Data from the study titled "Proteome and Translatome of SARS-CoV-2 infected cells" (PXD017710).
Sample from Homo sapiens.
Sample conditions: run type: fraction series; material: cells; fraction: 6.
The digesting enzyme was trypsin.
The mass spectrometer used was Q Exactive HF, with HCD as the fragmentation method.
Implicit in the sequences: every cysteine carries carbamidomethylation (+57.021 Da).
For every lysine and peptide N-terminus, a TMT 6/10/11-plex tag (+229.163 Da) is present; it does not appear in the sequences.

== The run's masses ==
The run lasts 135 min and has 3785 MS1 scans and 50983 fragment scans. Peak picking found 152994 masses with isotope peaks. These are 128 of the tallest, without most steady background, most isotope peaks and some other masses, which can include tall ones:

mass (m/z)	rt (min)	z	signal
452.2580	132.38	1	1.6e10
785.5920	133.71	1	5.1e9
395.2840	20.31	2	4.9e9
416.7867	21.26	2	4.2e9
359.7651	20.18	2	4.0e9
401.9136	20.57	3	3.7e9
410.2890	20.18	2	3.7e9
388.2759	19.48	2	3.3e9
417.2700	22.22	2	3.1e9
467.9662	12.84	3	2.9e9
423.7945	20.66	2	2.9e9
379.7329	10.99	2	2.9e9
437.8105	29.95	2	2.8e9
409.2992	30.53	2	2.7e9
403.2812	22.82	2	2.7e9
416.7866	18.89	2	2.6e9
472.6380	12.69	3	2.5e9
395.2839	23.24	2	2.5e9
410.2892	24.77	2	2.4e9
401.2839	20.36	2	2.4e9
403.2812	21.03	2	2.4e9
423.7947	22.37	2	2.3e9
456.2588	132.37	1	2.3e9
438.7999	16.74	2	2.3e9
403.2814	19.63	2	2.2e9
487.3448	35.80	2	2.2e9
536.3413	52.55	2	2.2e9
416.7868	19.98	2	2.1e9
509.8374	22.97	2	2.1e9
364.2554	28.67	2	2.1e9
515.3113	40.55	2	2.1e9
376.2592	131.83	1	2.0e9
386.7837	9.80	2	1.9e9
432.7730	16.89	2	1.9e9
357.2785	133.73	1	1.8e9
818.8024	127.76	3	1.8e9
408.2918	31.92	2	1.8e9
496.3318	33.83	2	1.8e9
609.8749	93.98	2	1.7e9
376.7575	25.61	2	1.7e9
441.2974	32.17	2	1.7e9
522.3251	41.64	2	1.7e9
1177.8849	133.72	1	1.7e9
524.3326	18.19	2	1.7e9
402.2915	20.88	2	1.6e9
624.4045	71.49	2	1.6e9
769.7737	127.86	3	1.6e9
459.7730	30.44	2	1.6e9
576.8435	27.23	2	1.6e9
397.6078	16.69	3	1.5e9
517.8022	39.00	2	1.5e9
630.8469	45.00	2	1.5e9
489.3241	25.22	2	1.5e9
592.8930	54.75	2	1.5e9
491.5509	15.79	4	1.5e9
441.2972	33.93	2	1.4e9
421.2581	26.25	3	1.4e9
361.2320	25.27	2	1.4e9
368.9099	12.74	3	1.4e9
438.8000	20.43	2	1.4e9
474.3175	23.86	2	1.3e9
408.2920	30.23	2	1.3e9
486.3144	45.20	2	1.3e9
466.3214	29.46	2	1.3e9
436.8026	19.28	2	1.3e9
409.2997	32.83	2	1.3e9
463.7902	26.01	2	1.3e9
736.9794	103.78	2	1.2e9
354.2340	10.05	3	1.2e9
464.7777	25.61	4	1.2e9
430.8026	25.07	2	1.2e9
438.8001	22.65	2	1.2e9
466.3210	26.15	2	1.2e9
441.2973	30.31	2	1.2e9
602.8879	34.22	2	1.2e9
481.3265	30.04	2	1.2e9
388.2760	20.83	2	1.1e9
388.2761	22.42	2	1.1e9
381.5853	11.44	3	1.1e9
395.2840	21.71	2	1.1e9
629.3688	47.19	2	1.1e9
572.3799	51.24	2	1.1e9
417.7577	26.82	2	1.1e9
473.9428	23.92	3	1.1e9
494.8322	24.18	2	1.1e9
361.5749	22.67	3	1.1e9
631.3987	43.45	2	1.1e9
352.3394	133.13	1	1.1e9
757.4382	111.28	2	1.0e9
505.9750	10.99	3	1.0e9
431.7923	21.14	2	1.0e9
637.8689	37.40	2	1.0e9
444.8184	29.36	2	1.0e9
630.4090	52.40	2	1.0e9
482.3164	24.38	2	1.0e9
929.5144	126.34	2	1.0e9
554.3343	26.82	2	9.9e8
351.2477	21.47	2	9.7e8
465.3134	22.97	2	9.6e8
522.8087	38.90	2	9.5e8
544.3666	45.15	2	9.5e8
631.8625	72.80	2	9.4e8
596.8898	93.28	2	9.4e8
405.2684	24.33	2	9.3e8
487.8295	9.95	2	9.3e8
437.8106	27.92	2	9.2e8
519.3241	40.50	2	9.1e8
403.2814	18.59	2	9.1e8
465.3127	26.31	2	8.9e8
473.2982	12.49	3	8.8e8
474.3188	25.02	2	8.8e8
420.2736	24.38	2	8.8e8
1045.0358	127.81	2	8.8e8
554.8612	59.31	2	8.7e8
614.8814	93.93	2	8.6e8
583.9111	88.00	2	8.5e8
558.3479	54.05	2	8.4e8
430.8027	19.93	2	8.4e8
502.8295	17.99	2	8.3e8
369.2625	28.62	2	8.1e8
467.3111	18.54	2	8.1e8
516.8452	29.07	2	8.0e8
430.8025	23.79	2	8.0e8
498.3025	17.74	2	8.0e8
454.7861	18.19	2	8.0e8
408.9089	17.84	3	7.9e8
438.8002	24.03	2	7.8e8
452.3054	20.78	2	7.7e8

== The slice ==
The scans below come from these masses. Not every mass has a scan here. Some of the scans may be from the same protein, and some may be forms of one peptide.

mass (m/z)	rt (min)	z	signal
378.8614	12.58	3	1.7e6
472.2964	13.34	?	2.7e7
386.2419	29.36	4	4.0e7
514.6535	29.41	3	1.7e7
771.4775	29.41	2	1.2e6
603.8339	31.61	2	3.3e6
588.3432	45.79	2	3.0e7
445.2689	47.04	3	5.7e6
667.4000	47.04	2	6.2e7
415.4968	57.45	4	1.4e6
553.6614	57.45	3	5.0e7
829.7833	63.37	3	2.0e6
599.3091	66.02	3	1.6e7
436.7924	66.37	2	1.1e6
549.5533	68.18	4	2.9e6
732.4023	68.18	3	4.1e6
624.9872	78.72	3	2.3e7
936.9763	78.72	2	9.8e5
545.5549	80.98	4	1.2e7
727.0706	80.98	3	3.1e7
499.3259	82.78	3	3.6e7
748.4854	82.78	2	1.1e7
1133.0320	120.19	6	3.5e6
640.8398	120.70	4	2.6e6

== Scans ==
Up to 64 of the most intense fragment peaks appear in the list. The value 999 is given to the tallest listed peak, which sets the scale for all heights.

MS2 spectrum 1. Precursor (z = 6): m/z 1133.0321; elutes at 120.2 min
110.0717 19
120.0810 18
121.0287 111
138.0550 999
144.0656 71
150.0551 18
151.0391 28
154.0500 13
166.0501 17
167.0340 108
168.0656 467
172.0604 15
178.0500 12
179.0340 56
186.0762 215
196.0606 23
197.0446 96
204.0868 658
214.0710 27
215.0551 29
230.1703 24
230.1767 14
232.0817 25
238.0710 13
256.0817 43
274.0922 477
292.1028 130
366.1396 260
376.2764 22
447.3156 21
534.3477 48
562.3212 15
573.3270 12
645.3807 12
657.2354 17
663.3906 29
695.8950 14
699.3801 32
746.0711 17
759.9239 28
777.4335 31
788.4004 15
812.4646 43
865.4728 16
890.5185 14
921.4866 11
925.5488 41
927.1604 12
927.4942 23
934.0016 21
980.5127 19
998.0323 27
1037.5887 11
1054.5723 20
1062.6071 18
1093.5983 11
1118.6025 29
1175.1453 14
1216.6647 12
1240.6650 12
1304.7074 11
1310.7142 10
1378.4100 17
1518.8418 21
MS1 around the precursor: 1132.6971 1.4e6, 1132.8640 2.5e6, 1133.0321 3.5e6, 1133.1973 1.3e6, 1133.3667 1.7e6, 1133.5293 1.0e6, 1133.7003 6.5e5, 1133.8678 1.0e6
Plausible peptides: none found

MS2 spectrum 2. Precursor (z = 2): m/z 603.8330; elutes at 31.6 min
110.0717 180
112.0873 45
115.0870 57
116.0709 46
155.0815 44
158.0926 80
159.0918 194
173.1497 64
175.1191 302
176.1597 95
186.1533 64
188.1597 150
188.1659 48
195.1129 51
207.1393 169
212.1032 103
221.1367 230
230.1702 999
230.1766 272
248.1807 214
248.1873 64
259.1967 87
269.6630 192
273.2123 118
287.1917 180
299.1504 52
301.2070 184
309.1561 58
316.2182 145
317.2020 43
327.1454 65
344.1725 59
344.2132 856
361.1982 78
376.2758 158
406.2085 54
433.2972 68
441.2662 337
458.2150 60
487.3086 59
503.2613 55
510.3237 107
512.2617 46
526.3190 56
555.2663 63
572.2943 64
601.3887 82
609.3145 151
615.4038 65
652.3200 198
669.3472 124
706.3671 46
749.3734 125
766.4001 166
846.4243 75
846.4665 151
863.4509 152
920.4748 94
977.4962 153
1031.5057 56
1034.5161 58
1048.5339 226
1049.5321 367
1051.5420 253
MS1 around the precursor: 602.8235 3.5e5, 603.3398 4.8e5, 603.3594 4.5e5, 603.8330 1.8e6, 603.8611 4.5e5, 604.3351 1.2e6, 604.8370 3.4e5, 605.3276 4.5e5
Plausible peptides: {"GGPPPPNWR": "secure"}
Source protein: Catenin delta-1 (CTNND1, O60716)
Annotation:
112.09	imm. R-NH3
158.09	y1-NH3+
159.09	imm. W
175.12	y1+
230.17	whole tag
259.20	a1+
287.19	b1+
309.16	int(PPN)
316.22	a2+
344.17	y2-NH3+
344.21	b2+
361.20	y2+
406.21	int(PPPN)
441.27	b3+
458.22	y3-NH3+
503.26	int(PPPPN)
555.27	y4-NH3+
572.29	y4+
652.32	y5-NH3+
669.35	y5+
749.37	y6-NH3+
766.40	y6+
846.42	y7-NH3+
846.47	b7+
863.45	y7+
920.47	y8+

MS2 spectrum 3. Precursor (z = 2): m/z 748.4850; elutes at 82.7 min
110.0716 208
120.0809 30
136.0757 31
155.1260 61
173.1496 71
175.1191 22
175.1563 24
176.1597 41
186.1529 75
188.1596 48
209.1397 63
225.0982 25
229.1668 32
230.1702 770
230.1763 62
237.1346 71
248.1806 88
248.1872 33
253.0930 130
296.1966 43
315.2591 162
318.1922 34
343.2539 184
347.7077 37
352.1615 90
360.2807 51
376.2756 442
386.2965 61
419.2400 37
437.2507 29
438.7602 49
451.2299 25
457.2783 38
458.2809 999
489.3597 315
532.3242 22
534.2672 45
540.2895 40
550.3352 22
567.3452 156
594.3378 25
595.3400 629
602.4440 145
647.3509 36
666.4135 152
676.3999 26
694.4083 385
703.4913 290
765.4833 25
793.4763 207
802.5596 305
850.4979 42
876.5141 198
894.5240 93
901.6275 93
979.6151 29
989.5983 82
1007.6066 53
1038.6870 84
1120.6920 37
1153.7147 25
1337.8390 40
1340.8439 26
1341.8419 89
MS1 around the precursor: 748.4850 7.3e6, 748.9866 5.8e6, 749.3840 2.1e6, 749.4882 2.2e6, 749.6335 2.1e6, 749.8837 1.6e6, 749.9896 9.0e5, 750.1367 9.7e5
Plausible peptides: {"LDHVVTIIK": "secure"}
Source protein: Protein arginine N-methyltransferase 1 (PRMT1, Q99873)
Annotation:
110.07	imm. H
209.14	int(HV-CO)
225.10	int(DH-CO)
230.17	whole tag
237.13	int(HV)
253.09	int(DH)
315.26	a1+
343.25	b1+
347.71	b4++
352.16	int(DHV)
376.28	y1+
437.25	int(HVVT)
438.76	b6-H2O++
451.23	int(DHVV)
458.28	b2+
489.36	y2+
567.35	a3+
595.34	b3+
602.44	y3+
666.41	a4+
676.40	b4-H2O+
694.41	b4+
703.49	y4+
765.48	a5+
793.48	b5+
802.56	y5+
876.51	b6-H2O+
894.52	b6+
901.63	y6+
979.62	a7+
989.60	b7-H2O+
1007.61	b7+
1038.69	y7+
1120.69	b8+
1153.71	y8+

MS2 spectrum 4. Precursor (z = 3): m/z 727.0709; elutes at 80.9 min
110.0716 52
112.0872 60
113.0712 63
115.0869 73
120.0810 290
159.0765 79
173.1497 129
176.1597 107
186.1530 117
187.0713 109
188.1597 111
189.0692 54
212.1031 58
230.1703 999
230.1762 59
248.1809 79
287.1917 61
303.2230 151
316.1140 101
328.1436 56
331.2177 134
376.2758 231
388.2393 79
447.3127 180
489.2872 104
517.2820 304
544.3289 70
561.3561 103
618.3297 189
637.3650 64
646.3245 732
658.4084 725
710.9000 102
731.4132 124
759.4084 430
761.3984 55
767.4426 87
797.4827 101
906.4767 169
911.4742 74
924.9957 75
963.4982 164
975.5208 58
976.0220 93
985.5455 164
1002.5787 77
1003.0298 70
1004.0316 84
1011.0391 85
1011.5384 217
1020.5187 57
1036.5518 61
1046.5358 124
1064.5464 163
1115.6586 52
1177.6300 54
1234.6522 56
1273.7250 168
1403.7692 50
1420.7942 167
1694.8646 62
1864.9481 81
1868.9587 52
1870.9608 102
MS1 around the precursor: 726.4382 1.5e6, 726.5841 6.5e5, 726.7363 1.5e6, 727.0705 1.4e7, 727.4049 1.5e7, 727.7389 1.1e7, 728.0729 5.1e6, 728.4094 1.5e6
Plausible peptides: {"TGEEIFGTIGMRPNAK": "secure"}
Source protein: Protein arginine N-methyltransferase 1 (PRMT1, Q99873)
Annotation:
112.09	imm. R-NH3
120.08	imm. F
159.08	int(GT)
187.07	int(GE)
189.07	int(GM)
212.10	int(PN)
230.17	whole tag
303.22	a1+
316.11	int(GEE)
331.22	b1+
376.28	y1+
388.24	b2+
447.31	y2+
489.29	a3+
517.28	b3+
544.33	y3-NH3+
561.36	y3+
618.33	a4+
637.37	y10++
646.32	b4+
658.41	y4+
710.90	y11++
731.41	a5+
759.41	b5+
761.40	b12++
767.44	y12++
797.48	y5-NH3+
906.48	b6+
925.00	y15++
963.50	b7+
985.55	y7-NH3+
1002.58	y7+
1036.55	a8+
1046.54	b8-H2O+
1064.55	b8+
1115.66	y8+
1177.63	b9+
1234.65	b10+
1273.73	y10+
1403.77	y11-NH3+
1420.79	y11+

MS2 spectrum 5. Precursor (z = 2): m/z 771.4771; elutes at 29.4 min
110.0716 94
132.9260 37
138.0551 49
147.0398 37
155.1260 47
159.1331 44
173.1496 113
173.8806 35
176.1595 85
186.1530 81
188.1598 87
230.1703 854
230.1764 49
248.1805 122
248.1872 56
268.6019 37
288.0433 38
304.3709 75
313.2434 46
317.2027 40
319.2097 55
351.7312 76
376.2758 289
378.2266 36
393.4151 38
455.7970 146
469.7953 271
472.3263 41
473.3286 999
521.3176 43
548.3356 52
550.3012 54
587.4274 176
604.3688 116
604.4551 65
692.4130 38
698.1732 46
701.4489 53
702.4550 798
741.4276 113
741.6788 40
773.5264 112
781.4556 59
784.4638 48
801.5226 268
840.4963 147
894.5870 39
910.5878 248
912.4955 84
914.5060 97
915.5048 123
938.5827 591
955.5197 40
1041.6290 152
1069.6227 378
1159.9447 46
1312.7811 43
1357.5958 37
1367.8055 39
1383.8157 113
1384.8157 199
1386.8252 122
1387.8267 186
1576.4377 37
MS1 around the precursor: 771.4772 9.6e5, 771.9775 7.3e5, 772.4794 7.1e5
Plausible peptides: {"KDVHMPK": "secure"}
Source protein: Small ribosomal subunit protein eS10 (RPS10, P46783) (or a close relative)
Annotation:
110.07	imm. H
230.17	whole tag
376.28	y1+
469.80	b4++
473.33	y2+
587.43	b1+
604.37	y3+
702.46	b2+
741.43	y4+
773.53	a3+
801.52	b3+
840.50	y5+
910.59	a4+
938.58	b4+
955.52	y6+
1041.63	a5+
1069.62	b5+

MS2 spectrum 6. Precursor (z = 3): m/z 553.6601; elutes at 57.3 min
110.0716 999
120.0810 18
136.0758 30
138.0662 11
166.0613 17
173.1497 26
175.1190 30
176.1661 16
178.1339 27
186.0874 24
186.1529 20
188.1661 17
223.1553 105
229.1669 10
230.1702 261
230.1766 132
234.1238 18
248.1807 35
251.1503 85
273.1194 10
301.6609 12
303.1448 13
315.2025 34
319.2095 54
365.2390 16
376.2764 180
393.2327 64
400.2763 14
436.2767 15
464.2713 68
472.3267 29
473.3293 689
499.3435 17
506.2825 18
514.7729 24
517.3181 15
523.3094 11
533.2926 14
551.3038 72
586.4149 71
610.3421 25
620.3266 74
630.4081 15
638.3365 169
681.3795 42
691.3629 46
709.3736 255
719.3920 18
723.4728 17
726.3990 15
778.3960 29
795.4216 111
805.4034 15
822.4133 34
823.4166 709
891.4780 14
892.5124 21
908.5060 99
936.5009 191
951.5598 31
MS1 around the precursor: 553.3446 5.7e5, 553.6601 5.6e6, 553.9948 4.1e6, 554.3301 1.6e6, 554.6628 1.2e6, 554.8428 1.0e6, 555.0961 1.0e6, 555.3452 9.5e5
Plausible peptides: {"YASSANLHLPK": "secure"}
Source protein: Alpha-1-antiproteinase (SERPINA1, P34955, Bos taurus), a common contaminant
Annotation:
110.07	imm. H
136.08	imm. Y
186.09	int(AN)
223.16	int(LH-CO)
230.17	whole tag
251.15	int(LH)
273.12	int(SAN)
365.24	a1+
376.28	y1+
393.23	b1+
436.28	a2+
464.27	b2+
473.33	y2+
523.31	a3+
533.29	b3-H2O+
551.30	b3+
586.41	y3+
610.34	a4+
620.33	b4-H2O+
638.34	b4+
681.38	a5+
691.36	b5-H2O+
709.37	b5+
723.47	y4+
795.42	a6+
805.40	b6-H2O+
823.42	b6+
908.51	a7+
936.50	b7+

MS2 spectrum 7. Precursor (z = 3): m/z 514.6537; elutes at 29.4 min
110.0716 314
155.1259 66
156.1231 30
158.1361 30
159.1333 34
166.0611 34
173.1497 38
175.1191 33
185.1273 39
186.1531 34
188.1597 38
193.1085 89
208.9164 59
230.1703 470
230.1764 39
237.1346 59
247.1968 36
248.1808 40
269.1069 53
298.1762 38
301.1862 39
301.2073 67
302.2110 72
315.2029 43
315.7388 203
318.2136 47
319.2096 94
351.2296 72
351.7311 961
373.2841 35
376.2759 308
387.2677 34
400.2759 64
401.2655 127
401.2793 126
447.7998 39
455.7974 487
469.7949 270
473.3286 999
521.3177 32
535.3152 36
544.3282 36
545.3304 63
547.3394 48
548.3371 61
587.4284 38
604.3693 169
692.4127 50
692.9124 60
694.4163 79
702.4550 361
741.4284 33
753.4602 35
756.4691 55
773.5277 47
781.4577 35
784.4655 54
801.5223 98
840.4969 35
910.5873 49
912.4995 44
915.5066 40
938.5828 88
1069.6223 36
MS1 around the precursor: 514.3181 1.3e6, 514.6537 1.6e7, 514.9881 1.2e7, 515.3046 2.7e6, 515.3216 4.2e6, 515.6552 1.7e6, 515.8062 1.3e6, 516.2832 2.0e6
The same neutral mass as scan 5, at another charge and at about the same time. Shared peaks include that scan's b4+, b4++, b5+, y1+, y2+, y3+, y4+ and y5+.
Plausible peptides: {"KDVHMPK": "secure"}
Source protein: Small ribosomal subunit protein eS10 (RPS10, P46783) (or a close relative)
Annotation:
110.07	imm. H
230.17	whole tag
237.13	int(VH)
269.11	int(HM)
351.73	b2++
376.28	y1+
401.27	b3++
469.79	b4++
473.33	y2+
535.32	b5++
587.43	b1+
604.37	y3+
702.46	b2+
741.43	y4+
773.53	a3+
801.52	b3+
840.50	y5+
910.59	a4+
938.58	b4+
1069.62	b5+

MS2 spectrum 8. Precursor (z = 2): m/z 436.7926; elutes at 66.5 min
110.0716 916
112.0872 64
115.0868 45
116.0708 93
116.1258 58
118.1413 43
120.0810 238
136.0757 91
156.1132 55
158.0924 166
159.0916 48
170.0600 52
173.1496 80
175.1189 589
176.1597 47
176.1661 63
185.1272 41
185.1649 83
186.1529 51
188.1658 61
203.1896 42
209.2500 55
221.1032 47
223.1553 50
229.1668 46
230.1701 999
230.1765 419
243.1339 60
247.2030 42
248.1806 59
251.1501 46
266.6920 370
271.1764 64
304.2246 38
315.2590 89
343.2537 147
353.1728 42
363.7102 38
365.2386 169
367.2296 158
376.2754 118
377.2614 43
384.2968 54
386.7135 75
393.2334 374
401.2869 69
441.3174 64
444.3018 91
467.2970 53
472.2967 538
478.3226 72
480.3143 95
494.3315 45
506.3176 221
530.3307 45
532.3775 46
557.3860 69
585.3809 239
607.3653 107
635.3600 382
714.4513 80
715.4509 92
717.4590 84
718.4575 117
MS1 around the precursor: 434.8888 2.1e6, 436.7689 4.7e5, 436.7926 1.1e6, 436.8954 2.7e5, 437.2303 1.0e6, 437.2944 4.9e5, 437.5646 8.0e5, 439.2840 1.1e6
Plausible peptides: no confident match

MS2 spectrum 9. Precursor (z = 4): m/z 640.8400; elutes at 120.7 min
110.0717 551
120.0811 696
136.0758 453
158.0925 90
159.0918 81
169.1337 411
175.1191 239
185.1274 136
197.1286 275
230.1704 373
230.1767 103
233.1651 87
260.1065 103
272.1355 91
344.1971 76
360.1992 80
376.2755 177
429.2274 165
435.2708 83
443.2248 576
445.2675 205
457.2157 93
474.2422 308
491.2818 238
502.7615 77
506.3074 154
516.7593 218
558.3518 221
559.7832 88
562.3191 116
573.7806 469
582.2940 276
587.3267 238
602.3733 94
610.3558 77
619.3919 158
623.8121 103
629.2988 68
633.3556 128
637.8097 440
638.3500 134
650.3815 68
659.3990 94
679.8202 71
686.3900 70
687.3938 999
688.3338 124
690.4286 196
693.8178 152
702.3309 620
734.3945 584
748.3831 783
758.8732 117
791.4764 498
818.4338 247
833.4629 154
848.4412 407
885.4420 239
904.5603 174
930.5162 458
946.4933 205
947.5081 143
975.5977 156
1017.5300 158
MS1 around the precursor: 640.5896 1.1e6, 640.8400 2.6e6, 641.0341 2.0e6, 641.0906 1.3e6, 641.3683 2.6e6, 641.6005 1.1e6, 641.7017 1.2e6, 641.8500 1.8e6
Plausible peptides: {"NFAADHFNQEILPVFLNANR with an M+1 precursor": "secure"}
Source protein: Aspartate--tRNA ligase, mitochondrial (DARS2, Q6PI48)
Annotation:
110.07	imm. H
120.08	imm. F
158.09	y1-NH3+
169.13	int(PV-CO)
175.12	y1+
197.13	int(PV)
230.17	whole tag
272.14	y2-NH3+
344.20	int(PVF)
360.20	y3+
443.22	b6++
457.22	y4-NH3+
474.24	y4+
491.28	b2+
516.76	b7++
562.32	b3+
573.78	b8++
587.33	y5+
629.30	b9-NH3++
633.36	b4+
637.81	b9++
693.82	b10-NH3++
702.33	b10++
734.39	y6+
748.38	b5+
758.87	b11++
833.46	y7+
885.44	b6+
930.52	y8+

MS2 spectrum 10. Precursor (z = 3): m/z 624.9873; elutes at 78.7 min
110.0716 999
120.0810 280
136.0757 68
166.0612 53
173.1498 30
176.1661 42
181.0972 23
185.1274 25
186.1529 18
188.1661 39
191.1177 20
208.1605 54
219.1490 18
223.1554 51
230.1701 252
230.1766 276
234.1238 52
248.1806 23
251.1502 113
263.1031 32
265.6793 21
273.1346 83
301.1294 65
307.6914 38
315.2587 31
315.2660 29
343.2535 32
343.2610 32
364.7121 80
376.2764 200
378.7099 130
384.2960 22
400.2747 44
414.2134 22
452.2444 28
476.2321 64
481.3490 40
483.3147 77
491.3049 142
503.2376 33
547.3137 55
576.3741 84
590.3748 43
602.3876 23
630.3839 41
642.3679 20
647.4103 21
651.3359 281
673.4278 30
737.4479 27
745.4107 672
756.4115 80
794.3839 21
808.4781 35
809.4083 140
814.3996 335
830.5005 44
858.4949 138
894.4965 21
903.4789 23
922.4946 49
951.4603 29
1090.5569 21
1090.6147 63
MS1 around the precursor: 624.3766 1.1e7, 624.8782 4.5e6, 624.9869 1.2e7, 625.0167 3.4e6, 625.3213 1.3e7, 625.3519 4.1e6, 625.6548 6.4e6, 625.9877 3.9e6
Plausible peptides: {"LGM[Oxidation]FDLHYCDK": "secure"}
Source protein: Alpha-1-antiproteinase (SERPINA1, P34955, Bos taurus), a common contaminant
Annotation:
110.07	imm. H
120.08	imm. F
136.08	imm. Y
223.16	int(LH-CO)
230.17	whole tag
251.15	int(LH)
263.10	int(FD)
273.13	int(HY-CO)
301.13	int(HY)
315.26	a1+
343.25	b1+
376.28	y1+
400.27	b2+
414.21	int(LHY)
476.23	y5++
483.31	b3-CH4SO+
491.30	y2+
547.31	b3+
630.38	b4-CH4SO+
651.34	y3+
745.41	b5-CH4SO+
809.41	b5+
814.40	y4+
858.49	b6-CH4SO+
894.50	a6+
922.49	b6+
951.46	y5+

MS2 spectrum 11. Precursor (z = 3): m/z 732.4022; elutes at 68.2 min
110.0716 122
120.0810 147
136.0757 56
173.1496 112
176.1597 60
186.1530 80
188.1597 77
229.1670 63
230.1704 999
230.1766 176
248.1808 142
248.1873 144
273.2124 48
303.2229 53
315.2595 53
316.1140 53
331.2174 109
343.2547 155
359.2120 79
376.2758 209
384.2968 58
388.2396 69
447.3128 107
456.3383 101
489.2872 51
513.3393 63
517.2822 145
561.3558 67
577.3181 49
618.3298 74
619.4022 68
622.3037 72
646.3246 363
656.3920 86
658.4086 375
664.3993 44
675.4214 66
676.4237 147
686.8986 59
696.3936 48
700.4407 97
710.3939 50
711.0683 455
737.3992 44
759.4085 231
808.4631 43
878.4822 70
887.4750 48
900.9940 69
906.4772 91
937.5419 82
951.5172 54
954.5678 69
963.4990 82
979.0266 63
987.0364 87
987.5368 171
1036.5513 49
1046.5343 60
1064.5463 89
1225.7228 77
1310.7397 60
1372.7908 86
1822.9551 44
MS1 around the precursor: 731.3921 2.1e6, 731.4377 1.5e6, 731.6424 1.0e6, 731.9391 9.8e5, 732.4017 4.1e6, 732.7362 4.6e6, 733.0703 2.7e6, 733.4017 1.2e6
Compared with scan 4, this peptide measures about 15.99 Da heavier. Recurring here: that scan's b5+, b6+, b7+, b8+, y1+, y2+, y3+ and y4+.
Plausible peptides: {"TGEEIFGTIGM[Oxidation]RPNAK": "secure"}
Source protein: Protein arginine N-methyltransferase 1 (PRMT1, Q99873)
Annotation:
120.08	imm. F
230.17	whole tag
303.22	a1+
316.11	int(GEE)
331.22	b1+
376.28	y1+
388.24	b2+
447.31	y2+
489.29	a3+
517.28	b3+
561.36	y3+
618.33	a4+
646.32	b4+
658.41	y4+
711.07	precursor-CH4SO+++
759.41	b5+
878.48	a6+
906.48	b6+
954.57	y7-CH4SO+
963.50	b7+
1036.55	a8+
1046.53	b8-H2O+
1064.55	b8+
1225.72	y10-CH4SO+
1372.79	y11-CH4SO+

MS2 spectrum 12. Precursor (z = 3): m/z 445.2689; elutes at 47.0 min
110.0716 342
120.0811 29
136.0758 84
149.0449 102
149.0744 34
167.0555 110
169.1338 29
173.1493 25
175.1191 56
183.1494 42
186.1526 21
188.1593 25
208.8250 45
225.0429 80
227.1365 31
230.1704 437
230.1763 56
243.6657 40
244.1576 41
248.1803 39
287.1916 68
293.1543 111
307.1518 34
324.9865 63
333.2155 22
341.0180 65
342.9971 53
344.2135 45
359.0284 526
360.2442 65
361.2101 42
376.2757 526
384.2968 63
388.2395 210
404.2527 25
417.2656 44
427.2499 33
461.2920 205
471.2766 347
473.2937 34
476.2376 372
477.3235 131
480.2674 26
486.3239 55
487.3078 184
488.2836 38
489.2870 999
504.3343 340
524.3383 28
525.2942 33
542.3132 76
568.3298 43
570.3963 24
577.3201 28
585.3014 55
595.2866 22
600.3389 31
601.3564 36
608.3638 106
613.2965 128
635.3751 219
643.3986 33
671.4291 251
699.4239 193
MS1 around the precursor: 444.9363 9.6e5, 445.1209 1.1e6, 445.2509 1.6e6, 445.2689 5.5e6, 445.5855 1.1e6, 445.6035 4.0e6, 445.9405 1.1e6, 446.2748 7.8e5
Plausible peptides: {"GTTPLMQK": "secure"}
Source protein: a variant or close relative of Catenin delta-1 (CTNND1, O60716)
Annotation:
230.17	whole tag
244.16	y2-NH3++
287.19	b1+
360.24	a2+
376.28	y1+
388.24	b2+
461.29	a3+
471.28	b3-H2O+
486.32	y2-H2O+
487.31	y2-NH3+
489.29	b3+
504.33	y2+
568.33	b4-H2O+
635.38	y3+
671.43	a5+
699.42	b5+

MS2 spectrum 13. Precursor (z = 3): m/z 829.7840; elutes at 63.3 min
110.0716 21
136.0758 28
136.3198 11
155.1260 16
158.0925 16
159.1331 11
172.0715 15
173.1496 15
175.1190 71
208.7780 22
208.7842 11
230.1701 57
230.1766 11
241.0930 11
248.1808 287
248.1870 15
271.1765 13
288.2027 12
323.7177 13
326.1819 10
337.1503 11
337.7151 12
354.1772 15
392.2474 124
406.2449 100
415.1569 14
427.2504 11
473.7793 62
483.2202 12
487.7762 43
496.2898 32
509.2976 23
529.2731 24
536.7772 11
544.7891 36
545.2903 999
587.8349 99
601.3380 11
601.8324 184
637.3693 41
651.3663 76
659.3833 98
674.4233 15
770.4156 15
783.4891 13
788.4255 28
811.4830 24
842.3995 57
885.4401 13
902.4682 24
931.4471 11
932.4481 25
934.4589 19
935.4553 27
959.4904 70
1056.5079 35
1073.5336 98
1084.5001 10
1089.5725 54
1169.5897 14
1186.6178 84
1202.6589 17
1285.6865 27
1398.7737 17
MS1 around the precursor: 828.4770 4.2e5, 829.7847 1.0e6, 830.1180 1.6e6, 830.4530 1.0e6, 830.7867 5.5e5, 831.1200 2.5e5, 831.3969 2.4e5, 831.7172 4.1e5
Plausible peptides: {"ARSQHYDLVLNGNEIGGGSIR with an M+2 precursor": "probable"}
Source protein: Aspartate--tRNA ligase, mitochondrial (DARS2, Q6PI48)
Annotation:
110.07	imm. H
136.08	imm. Y
158.09	y1-NH3+
172.07	int(GGG)
175.12	y1+
230.17	whole tag
271.18	y2-NH3+
288.20	y2+
415.16	int(NGNE)
529.27	y6-NH3+
659.38	y7+
770.42	y8-H2O+
788.43	y8+
885.44	y9-NH3+
902.47	y9+
959.49	y10+
1056.51	y11-NH3+
1073.53	y11+
1169.59	y12-NH3+
1186.62	y12+
1285.69	y13+
1398.77	y14+

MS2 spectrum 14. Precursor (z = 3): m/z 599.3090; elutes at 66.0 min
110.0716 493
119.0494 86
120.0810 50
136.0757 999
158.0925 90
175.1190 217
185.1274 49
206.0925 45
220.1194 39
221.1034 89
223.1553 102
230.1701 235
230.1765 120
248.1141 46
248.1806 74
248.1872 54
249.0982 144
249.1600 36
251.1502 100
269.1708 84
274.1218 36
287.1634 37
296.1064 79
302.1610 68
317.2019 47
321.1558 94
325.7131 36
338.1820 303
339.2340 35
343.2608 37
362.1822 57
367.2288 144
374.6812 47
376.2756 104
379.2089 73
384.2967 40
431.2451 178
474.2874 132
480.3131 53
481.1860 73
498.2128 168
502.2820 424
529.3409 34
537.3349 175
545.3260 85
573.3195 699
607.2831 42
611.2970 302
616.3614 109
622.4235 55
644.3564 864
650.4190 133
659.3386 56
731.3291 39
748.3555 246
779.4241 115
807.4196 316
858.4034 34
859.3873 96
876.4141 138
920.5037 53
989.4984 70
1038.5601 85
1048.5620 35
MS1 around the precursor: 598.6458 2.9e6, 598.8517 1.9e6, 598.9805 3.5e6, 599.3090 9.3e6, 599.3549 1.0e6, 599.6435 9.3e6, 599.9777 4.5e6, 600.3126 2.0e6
Plausible peptides: {"SNAAAYLQHLCYR": "secure"}
Source protein: Catenin delta-1 (CTNND1, O60716)
Annotation:
110.07	imm. H
136.08	imm. Y
158.09	y1-NH3+
175.12	y1+
223.16	int(HL-CO)
230.17	whole tag
251.15	int(HL)
274.12	int(LC)
317.20	b1+
321.16	y2-NH3+
338.18	y2+
374.68	y5++
379.21	int(LQH)
431.25	b2+
474.29	a3+
481.19	y3-NH3+
498.21	y3+
502.28	b3+
545.33	a4+
573.32	b4+
611.30	y4+
616.36	a5+
644.36	b5+
731.33	y5-NH3+
748.36	y5+
779.42	a6+
807.42	b6+
859.39	y6-NH3+
876.41	y6+
920.50	b7+
989.50	y7+
1048.56	b8+

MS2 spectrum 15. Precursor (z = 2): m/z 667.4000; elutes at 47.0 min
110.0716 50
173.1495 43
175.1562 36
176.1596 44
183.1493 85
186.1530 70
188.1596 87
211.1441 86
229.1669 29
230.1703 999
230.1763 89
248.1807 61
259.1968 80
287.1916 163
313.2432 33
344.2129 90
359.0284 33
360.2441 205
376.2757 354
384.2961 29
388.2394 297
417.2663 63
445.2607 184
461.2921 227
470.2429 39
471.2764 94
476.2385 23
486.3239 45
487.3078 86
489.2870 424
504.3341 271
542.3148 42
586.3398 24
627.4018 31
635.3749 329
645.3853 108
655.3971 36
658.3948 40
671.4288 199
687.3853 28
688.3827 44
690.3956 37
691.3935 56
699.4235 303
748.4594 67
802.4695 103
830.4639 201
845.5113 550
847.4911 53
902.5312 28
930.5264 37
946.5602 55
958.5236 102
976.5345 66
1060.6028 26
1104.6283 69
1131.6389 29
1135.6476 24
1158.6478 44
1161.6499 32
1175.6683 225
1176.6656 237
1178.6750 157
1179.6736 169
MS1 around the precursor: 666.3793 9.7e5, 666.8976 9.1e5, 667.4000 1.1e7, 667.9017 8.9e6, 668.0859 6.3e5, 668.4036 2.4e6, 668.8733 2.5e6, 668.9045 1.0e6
Same neutral mass as scan 12, in a different charge state and at about the same time. The peaks in common include scan 12's b1+, b2+, b3+, b5+, y1+, y2+ and y3+.
Plausible peptides: {"GTTPLMQK": "secure"}
Source protein: a variant or close relative of Catenin delta-1 (CTNND1, O60716)
Annotation:
183.15	int(PL-CO)
211.14	int(PL)
230.17	whole tag
259.20	a1+
287.19	b1+
360.24	a2+
376.28	y1+
388.24	b2+
461.29	a3+
470.24	int(PLMQ)
471.28	b3-H2O+
486.32	y2-H2O+
487.31	y2-NH3+
489.29	b3+
504.33	y2+
586.34	b4+
635.37	y3+
658.39	precursor-H2O++
671.43	a5+
699.42	b5+
748.46	y4+
802.47	a6+
830.46	b6+
845.51	y5+
930.53	a7+
946.56	y6+
958.52	b7+

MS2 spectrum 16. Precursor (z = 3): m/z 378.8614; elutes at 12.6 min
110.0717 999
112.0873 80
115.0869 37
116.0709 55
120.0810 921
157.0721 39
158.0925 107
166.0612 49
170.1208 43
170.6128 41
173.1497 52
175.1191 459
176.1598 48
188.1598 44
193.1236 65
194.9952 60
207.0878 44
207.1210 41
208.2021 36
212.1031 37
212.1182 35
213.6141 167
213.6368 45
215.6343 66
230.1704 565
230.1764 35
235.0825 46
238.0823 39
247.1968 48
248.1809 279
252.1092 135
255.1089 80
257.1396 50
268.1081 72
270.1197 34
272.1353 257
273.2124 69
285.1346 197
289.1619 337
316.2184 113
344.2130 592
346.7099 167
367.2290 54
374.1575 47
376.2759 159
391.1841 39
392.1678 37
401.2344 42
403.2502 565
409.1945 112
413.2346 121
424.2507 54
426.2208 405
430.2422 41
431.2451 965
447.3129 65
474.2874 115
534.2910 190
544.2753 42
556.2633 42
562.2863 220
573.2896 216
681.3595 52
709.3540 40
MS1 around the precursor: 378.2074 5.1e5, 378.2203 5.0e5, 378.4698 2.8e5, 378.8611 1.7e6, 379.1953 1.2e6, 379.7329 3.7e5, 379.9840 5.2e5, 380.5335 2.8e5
Plausible peptides: {"NSMFHNR": "secure"}
Source protein: Protein arginine N-methyltransferase 1 (PRMT1, Q99873)
Annotation:
110.07	imm. H
112.09	imm. R-NH3
120.08	imm. F
158.09	y1-NH3+
175.12	y1+
213.61	y3++
230.17	whole tag
252.11	int(HN)
257.14	int(FH-CO)
272.14	y2-NH3+
285.13	int(FH)
289.16	y2+
316.22	a1+
344.21	b1+
403.25	a2+
409.19	y3-NH3+
413.23	b2-H2O+
426.22	y3+
431.25	b2+
534.29	a3+
544.28	b3-H2O+
556.26	y4-NH3+
562.29	b3+
573.29	y4+
681.36	a4+
709.35	b4+

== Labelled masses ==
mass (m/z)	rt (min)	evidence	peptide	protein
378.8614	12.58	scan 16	NSMFHNR	PRMT1
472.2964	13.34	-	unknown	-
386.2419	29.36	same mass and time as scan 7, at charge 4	KDVHMPK	RPS10 (or a close relative)
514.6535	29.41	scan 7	KDVHMPK	RPS10 (or a close relative)
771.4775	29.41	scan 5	KDVHMPK	RPS10 (or a close relative)
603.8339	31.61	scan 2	GGPPPPNWR	CTNND1
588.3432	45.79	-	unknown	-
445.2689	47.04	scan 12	GTTPLMQK	a variant or close relative of CTNND1
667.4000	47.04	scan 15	GTTPLMQK	a variant or close relative of CTNND1
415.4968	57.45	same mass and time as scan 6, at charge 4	YASSANLHLPK	SERPINA1 of Bos taurus, a contaminant
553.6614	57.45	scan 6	YASSANLHLPK	SERPINA1 of Bos taurus, a contaminant
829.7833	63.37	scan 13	ARSQHYDLVLNGNEIGGGSIR with an M+2 precursor	DARS2
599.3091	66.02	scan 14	SNAAAYLQHLCYR	CTNND1
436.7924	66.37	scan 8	unknown	-
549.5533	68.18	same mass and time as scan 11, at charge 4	TGEEIFGTIGM[Oxidation]RPNAK	PRMT1
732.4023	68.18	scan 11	TGEEIFGTIGM[Oxidation]RPNAK	PRMT1
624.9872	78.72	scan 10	LGM[Oxidation]FDLHYCDK	SERPINA1 of Bos taurus, a contaminant
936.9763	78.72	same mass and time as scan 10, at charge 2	LGM[Oxidation]FDLHYCDK	SERPINA1 of Bos taurus, a contaminant
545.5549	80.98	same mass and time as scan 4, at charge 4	TGEEIFGTIGMRPNAK	PRMT1
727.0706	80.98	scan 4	TGEEIFGTIGMRPNAK	PRMT1
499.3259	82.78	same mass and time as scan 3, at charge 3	LDHVVTIIK	PRMT1
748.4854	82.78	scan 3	LDHVVTIIK	PRMT1
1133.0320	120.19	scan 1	unknown	-
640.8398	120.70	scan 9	NFAADHFNQEILPVFLNANR with an M+1 precursor	DARS2

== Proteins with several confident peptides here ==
- Scans 2, 12, 14 and 15: 3 peptides of Catenin delta-1 (CTNND1, O60716) or of its close relatives.
- Scans 3, 4, 11 and 16: 3 peptides of Protein arginine N-methyltransferase 1 (PRMT1, Q99873). These scans cover residues 78-84, 135-143 and 327-342 of its 371 residues.
- Scans 6 and 10: 2 peptides of Alpha-1-antiproteinase (SERPINA1, P34955, Bos taurus), a common contaminant. These scans cover residues 246-256 and 302-312 of its 416 residues.
- Scans 9 and 13: 2 peptides of Aspartate--tRNA ligase, mitochondrial (DARS2, Q6PI48). These scans cover residues 389-408 and 522-542 of its 645 residues.